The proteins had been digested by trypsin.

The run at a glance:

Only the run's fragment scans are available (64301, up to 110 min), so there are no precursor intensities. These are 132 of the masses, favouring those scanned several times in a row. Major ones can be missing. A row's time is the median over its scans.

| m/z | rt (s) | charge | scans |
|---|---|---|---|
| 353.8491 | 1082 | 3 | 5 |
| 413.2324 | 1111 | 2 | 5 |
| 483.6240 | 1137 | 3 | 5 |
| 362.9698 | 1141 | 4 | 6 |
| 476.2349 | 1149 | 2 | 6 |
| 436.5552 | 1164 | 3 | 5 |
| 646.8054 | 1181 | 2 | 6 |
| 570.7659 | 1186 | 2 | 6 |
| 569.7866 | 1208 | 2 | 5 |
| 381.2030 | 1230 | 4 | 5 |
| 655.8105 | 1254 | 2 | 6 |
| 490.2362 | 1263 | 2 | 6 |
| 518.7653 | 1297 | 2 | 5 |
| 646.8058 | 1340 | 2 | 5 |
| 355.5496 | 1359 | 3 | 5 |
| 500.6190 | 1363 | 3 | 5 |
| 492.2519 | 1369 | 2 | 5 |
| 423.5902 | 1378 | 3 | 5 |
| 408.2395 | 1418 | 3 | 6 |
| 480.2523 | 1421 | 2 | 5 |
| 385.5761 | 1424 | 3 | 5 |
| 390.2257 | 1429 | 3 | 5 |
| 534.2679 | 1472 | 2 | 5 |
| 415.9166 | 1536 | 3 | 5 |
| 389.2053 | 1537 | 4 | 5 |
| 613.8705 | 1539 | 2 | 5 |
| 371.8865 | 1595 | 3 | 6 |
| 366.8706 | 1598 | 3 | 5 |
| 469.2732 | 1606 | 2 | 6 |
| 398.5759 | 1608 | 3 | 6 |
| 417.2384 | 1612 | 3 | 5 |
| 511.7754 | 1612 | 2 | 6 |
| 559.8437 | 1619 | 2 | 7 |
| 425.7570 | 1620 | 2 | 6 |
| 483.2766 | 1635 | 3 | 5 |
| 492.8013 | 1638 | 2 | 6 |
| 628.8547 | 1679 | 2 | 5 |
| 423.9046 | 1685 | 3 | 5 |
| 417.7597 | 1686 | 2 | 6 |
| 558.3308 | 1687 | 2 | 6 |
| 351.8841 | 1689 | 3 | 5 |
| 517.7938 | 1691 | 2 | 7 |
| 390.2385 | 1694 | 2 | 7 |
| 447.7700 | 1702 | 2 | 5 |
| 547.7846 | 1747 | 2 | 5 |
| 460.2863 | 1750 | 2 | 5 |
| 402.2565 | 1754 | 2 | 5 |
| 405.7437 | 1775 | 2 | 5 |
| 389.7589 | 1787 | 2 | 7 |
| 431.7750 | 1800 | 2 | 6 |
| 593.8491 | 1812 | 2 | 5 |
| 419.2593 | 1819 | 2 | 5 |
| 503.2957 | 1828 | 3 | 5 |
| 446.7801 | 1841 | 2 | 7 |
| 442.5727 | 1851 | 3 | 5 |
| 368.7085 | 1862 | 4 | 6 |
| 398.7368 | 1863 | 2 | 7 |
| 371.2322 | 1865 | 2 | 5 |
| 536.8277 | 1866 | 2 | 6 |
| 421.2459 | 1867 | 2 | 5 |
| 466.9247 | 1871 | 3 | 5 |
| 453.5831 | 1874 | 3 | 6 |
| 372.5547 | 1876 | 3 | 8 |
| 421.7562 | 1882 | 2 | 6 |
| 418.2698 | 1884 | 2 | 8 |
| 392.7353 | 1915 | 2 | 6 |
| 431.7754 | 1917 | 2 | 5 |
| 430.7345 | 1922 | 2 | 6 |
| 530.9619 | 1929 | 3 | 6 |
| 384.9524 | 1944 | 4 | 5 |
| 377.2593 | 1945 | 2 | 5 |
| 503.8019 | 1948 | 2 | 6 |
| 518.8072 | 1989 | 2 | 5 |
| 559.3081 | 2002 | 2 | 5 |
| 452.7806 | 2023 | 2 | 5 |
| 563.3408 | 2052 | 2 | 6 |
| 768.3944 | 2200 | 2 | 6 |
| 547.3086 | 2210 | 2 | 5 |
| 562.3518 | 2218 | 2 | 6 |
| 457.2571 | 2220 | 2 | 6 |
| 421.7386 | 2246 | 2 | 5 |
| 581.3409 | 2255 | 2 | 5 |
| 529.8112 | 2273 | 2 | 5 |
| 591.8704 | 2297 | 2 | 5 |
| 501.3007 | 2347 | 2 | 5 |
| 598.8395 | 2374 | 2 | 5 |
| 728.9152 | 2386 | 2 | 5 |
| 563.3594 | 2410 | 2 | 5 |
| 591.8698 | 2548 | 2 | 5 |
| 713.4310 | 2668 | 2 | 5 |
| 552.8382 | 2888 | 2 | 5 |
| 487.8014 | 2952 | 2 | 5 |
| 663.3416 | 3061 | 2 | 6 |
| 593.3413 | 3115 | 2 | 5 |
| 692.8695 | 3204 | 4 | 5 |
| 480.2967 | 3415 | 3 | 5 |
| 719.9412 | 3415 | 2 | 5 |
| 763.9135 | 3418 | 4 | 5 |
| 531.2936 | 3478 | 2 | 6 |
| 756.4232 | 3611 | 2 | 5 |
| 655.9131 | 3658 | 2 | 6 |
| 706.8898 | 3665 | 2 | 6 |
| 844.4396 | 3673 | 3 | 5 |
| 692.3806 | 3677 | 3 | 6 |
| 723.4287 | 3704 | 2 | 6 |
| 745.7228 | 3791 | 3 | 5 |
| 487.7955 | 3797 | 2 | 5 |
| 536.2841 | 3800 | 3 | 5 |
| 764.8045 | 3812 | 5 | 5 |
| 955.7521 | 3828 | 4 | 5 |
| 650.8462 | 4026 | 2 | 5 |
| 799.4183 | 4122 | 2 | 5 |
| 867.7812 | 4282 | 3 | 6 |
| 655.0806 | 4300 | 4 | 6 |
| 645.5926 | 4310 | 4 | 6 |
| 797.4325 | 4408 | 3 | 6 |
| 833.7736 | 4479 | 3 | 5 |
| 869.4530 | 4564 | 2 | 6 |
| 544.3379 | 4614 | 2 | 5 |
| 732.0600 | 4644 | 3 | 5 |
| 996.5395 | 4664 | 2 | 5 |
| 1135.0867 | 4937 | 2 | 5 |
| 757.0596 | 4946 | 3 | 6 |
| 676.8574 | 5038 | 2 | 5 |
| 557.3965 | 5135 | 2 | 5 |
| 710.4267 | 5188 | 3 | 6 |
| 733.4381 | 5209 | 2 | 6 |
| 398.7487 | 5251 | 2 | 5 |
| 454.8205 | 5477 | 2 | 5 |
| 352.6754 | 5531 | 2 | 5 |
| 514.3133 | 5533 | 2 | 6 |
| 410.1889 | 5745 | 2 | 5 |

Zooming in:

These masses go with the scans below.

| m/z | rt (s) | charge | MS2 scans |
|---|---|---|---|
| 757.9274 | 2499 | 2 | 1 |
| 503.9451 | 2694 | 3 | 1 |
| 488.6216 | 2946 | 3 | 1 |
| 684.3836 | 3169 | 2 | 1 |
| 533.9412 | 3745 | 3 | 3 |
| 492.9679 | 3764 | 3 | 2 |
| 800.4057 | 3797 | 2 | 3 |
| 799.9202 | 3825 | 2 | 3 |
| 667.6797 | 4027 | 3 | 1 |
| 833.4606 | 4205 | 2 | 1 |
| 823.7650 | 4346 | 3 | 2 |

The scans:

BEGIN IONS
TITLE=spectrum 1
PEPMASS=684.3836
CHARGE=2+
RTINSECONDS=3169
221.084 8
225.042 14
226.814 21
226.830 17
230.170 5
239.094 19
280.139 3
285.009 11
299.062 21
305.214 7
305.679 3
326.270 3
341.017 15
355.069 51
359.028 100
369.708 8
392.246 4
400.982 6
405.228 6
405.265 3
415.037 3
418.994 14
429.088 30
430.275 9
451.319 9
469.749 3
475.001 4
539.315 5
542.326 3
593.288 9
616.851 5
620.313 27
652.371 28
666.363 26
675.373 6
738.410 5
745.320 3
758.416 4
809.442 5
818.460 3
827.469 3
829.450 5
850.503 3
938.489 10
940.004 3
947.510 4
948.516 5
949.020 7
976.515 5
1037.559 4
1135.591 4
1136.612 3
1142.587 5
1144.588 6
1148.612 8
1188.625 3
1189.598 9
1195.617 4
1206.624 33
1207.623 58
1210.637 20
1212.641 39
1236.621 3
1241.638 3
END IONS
Candidate sequences:
1. [TMTpro]-SFAQAEVVGR (good)
Peak labels:
305.214 → whole tag
392.246 → b(1)
430.275 → y(4)
539.315 → b(2)
675.373 → precursor-H2O^2+
738.410 → b(4)
758.416 → y(7)
809.442 → b(5)
829.450 → y(8)
938.489 → b(6)
976.515 → y(9)
1037.559 → b(7)

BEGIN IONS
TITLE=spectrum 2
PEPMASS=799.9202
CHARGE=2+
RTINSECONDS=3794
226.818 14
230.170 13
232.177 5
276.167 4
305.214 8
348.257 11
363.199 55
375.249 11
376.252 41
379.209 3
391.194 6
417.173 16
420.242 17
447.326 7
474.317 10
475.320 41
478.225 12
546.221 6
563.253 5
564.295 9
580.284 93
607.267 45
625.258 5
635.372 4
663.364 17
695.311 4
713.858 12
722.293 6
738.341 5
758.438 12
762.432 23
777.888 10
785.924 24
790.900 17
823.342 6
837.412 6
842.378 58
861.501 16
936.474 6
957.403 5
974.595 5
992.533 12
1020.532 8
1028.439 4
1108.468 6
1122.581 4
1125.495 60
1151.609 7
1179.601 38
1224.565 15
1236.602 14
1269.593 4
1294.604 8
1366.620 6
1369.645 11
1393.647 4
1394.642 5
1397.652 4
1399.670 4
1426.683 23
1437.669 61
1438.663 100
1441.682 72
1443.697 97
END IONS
Candidate sequences:
1. [TMTpro]-AVPADFNGGSFGR (good)
Peak labels:
305.214 → whole tag
348.257 → a(1)
376.252 → b(1)
379.209 → y(3)
447.326 → a(2)
475.320 → b(2)
563.253 → y(6)-NH3
580.284 → y(6)
758.438 → b(5)

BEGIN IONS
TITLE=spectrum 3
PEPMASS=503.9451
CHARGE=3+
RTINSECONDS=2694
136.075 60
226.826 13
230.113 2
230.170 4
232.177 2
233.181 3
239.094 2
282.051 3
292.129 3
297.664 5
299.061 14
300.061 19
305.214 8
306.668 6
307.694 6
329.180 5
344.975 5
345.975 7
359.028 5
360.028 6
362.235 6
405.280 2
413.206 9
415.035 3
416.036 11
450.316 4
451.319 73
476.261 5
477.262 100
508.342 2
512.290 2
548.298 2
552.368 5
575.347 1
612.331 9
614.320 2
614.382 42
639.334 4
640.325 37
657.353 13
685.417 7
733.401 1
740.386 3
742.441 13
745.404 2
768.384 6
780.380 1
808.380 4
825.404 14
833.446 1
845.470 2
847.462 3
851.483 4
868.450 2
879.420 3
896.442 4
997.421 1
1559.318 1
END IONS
Candidate sequences:
1. [TMTpro]-GDYQGAYK[TMTpro] (firm)
Peak labels:
136.075 → Y immonium
292.129 → internal YQ
305.214 → whole tag
307.694 → y(2)^2+
362.235 → b(1)
451.319 → y(1)
477.262 → b(2)
612.331 → a(3)
614.382 → y(2)
640.325 → b(3)
685.417 → y(3)
740.386 → a(4)
742.441 → y(4)
768.384 → b(4)
808.380 → b(5)-NH3
825.404 → b(5)
868.450 → a(6)
879.420 → b(6)-NH3
896.442 → b(6)

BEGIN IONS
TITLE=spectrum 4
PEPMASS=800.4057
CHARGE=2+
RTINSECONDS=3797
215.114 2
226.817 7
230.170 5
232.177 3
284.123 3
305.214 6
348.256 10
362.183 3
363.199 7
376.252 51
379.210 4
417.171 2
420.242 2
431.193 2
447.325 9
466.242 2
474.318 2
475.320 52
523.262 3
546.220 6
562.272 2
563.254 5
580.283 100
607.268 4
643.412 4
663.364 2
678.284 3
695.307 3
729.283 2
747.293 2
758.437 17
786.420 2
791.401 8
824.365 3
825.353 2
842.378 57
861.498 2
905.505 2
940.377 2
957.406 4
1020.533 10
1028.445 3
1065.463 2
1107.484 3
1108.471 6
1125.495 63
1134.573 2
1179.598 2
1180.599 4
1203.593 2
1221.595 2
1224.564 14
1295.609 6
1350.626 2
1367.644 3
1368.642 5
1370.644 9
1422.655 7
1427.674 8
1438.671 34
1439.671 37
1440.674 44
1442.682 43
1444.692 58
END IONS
Compared with scan 2, the neutral mass is about 0.97 Da heavier. Recurring here: that scan's b(1), b(2), b(5), y(3) and y(6).
Candidate sequences:
1. [TMTpro]-AVPADFN[Deamidated]GGSFGR (firm)
Peak labels:
215.114 → y(2)-NH3
284.123 → internal PAD
305.214 → whole tag
348.256 → a(1)
362.183 → y(3)-NH3
376.252 → b(1)
379.210 → y(3)
431.193 → internal PADF
447.325 → a(2)
466.242 → y(4)
475.320 → b(2)
523.262 → y(5)
546.220 → internal PADFN[Deamidated]
562.272 → y(6)-H2O
563.254 → y(11)^2+
580.283 → y(6)
643.412 → b(4)
678.284 → y(7)-NH3
695.307 → y(7)
758.437 → b(5)
791.401 → precursor-H2O^2+
824.365 → y(8)-H2O
825.353 → y(8)-NH3
842.378 → y(8)
905.505 → b(6)
940.377 → y(9)-NH3
957.406 → y(9)
1020.533 → b(7)
1028.445 → y(10)
1107.484 → y(11)-H2O
1108.471 → y(11)-NH3
1125.495 → y(11)
1134.573 → b(9)
1203.593 → b(10)-H2O
1224.564 → y(12)

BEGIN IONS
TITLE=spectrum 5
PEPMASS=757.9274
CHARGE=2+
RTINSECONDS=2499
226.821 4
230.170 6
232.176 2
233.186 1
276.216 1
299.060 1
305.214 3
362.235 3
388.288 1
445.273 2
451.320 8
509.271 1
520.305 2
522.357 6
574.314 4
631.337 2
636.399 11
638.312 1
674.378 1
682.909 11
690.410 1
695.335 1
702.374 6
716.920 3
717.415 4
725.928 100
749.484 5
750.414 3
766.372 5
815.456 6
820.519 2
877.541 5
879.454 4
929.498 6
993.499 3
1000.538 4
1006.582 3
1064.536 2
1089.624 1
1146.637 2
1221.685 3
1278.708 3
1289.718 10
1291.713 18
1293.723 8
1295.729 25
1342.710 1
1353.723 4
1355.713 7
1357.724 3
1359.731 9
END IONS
Candidate sequences:
1. [TMTpro]-GM[Oxidation]EGAINAK[TMTpro] (firm)
Peak labels:
305.214 → whole tag
362.235 → b(1)
445.273 → b(2)-CH4SO
451.320 → y(1)
509.271 → b(2)
522.357 → y(2)
574.314 → b(3)-CH4SO
631.337 → b(4)-CH4SO
636.399 → y(3)
638.312 → b(3)
695.335 → b(4)
702.374 → b(5)-CH4SO
725.928 → precursor-CH4SO^2+
749.484 → y(4)
766.372 → b(5)
815.456 → b(6)-CH4SO
820.519 → y(5)
877.541 → y(6)
879.454 → b(6)
929.498 → b(7)-CH4SO
993.499 → b(7)
1000.538 → b(8)-CH4SO
1006.582 → y(7)
1064.536 → b(8)
1089.624 → y(8)-CH4SO

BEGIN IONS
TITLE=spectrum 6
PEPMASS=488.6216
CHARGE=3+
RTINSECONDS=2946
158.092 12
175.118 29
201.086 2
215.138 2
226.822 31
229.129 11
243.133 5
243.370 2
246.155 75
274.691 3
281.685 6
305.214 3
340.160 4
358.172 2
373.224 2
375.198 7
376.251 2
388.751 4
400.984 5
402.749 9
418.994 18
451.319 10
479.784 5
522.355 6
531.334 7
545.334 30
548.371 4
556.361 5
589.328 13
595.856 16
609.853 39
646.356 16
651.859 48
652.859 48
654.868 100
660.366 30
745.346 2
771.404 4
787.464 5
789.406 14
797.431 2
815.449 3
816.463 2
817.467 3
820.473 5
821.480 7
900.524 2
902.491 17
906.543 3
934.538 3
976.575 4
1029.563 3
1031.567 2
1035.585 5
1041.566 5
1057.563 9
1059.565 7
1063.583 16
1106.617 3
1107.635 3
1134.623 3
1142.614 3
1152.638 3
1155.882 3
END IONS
Candidate sequences:
1. [TMTpro]-TRLEATLEAR (firm)
Peak labels:
158.092 → y(1)-NH3
175.118 → y(1)
201.086 → internal EA
215.138 → internal TL
229.129 → y(2)-NH3
243.133 → internal LE
246.155 → y(2)
281.685 → b(2)^2+
305.214 → whole tag
358.172 → y(3)-NH3
375.198 → y(3)
402.749 → b(4)^2+
479.784 → b(6)-H2O^2+
545.334 → b(7)^2+
589.328 → y(5)
609.853 → b(8)^2+
660.366 → y(6)
771.404 → y(7)-H2O
787.464 → b(4)-NH3
789.406 → y(7)
902.491 → y(8)
976.575 → b(6)
1041.566 → y(9)-NH3

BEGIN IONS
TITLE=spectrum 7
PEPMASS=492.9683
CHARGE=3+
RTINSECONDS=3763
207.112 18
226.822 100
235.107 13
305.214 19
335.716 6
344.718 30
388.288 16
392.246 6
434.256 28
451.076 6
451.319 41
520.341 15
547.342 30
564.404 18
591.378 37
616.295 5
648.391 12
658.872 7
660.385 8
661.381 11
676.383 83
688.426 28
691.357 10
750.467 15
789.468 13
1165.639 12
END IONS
Candidate sequences:
1. [TMTpro]-ELEIPAS[Dehydrated]K[TMTpro] (good)
Peak labels:
305.214 → whole tag
335.716 → y(4)-H2O^2+
344.718 → y(4)^2+
434.256 → b(1)
451.319 → y(1)
520.341 → y(2)
547.342 → b(2)
591.378 → y(3)
648.391 → a(3)
676.383 → b(3)
688.426 → y(4)
789.468 → b(4)

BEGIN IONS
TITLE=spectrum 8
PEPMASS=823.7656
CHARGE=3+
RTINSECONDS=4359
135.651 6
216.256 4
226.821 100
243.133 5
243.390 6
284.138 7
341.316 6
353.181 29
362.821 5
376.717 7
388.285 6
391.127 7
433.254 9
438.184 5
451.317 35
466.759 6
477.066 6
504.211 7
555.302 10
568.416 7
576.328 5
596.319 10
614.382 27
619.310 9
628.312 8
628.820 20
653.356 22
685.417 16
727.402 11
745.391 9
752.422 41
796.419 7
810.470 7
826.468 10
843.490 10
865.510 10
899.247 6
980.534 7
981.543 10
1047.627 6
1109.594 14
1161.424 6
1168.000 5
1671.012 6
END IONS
Candidate sequences:
1. [TMTpro]-YNAVIDQM[Oxidation]LEEGTAYK[TMTpro] (firm)
Peak labels:
391.127 → internal DQM[Oxidation]
451.317 → y(1)
504.211 → internal IDQM[Oxidation]
614.382 → y(2)
653.356 → b(3)
685.417 → y(3)
752.422 → b(4)
826.468 → y(5)-NH3
843.490 → y(5)
865.510 → b(5)
980.534 → b(6)

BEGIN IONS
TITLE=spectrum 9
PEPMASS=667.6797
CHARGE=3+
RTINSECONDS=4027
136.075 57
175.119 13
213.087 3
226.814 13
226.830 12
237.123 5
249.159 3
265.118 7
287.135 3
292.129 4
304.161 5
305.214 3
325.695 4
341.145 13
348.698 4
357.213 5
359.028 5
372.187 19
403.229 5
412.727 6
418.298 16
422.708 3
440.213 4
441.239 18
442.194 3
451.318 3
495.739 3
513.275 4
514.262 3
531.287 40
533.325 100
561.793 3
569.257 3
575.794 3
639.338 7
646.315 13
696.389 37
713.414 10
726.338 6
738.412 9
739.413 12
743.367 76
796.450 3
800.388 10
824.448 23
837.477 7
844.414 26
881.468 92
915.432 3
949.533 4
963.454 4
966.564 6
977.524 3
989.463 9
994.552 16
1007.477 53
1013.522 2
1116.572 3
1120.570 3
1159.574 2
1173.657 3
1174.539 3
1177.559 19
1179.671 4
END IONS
Candidate sequences:
1. [TMTpro]-LDYQGIYTPDQVER (firm)
Peak labels:
136.075 → Y immonium
175.119 → y(1)
213.087 → internal PD
237.123 → internal YT-CO
265.118 → internal YT
287.135 → y(2)-NH3
292.129 → internal YQ
304.161 → y(2)
305.214 → whole tag
341.145 → internal PDQ
372.187 → y(6)^2+
403.229 → y(3)
418.298 → b(1)
422.708 → y(7)^2+
440.213 → internal PDQV
442.194 → internal TPDQ
513.275 → y(4)-H2O
514.262 → y(4)-NH3
531.287 → y(4)
533.325 → b(2)
569.257 → internal PDQVE
646.315 → y(5)
696.389 → b(3)
726.338 → y(6)-NH3
743.367 → y(6)
796.450 → a(4)
824.448 → b(4)
844.414 → y(7)
881.468 → b(5)
977.524 → b(6)-NH3
989.463 → y(8)-H2O
994.552 → b(6)
1007.477 → y(8)
1120.570 → y(9)
1159.574 → y(10)-H2O

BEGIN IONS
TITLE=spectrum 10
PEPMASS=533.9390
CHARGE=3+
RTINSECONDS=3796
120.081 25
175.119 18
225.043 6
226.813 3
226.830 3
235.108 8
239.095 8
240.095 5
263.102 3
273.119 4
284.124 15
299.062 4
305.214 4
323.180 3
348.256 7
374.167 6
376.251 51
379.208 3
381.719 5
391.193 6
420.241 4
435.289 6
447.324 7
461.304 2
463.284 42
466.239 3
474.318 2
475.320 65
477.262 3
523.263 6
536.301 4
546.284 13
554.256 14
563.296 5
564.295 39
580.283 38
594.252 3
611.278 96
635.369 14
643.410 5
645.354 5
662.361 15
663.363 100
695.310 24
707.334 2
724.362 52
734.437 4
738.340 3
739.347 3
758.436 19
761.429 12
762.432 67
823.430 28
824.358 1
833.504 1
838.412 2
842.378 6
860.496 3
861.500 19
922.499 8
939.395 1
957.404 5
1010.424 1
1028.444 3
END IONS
The same neutral mass as scan 4, at another charge and at about the same time. Recurring here: that scan's y(3), y(4), y(5), y(6), y(7), y(8), y(9) and y(10).
Candidate sequences:
1. [TMTpro]-AVPADFN[Deamidated]GGSFGR (firm)
Peak labels:
120.081 → F immonium
175.119 → y(1)
284.124 → internal PAD
305.214 → whole tag
348.256 → a(1)
376.251 → b(1)
379.208 → y(3)
447.324 → a(2)
466.239 → y(4)
475.320 → b(2)
523.263 → y(5)
580.283 → y(6)
643.410 → b(4)
695.310 → y(7)
758.436 → b(5)
842.378 → y(8)
939.395 → y(9)-H2O
957.404 → y(9)
1010.424 → y(10)-H2O
1028.444 → y(10)

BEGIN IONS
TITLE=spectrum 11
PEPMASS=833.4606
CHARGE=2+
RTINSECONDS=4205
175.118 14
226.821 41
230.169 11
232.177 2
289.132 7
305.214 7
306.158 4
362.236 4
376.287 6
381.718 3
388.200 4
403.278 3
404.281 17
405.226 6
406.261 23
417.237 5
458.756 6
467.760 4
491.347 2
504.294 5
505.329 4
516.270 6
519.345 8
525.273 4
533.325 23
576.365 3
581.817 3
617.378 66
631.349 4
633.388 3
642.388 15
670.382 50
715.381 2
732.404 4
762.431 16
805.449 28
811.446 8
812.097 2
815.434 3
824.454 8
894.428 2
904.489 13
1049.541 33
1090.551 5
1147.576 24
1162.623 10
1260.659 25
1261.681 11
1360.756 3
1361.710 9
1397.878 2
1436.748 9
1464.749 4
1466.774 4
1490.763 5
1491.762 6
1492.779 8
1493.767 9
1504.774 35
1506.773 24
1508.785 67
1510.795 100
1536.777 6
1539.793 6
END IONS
Candidate sequences:
1. [TMTpro]-TLGGEATDIVVMR (firm)
Peak labels:
175.118 → y(1)
289.132 → y(2)-NH3
305.214 → whole tag
306.158 → y(2)
388.200 → y(3)-NH3
405.226 → y(3)
406.261 → b(1)
491.347 → a(2)
504.294 → y(4)
519.345 → b(2)
576.365 → b(3)
617.378 → y(5)
633.388 → b(4)
715.381 → y(6)-NH3
732.404 → y(6)
762.431 → b(5)
815.434 → y(7)-H2O
824.454 → precursor-H2O^2+
904.489 → y(8)
1049.541 → b(8)
1090.551 → y(10)
1147.576 → y(11)
1162.623 → b(9)
1260.659 → y(12)
1261.681 → b(10)
1360.756 → b(11)

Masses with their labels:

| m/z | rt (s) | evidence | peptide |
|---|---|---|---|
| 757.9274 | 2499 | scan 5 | [TMTpro]-GM[Oxidation]EGAINAK[TMTpro] |
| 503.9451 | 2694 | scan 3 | [TMTpro]-GDYQGAYK[TMTpro] |
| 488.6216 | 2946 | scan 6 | [TMTpro]-TRLEATLEAR |
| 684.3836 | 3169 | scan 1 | [TMTpro]-SFAQAEVVGR |
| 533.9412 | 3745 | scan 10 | [TMTpro]-AVPADFN[Deamidated]GGSFGR |
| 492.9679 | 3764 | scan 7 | [TMTpro]-ELEIPAS[Dehydrated]K[TMTpro] |
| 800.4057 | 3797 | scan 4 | [TMTpro]-AVPADFN[Deamidated]GGSFGR |
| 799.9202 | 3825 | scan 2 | [TMTpro]-AVPADFNGGSFGR |
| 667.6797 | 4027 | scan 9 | [TMTpro]-LDYQGIYTPDQVER |
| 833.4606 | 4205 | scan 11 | [TMTpro]-TLGGEATDIVVMR |
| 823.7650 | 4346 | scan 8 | [TMTpro]-YNAVIDQM[Oxidation]LEEGTAYK[TMTpro] |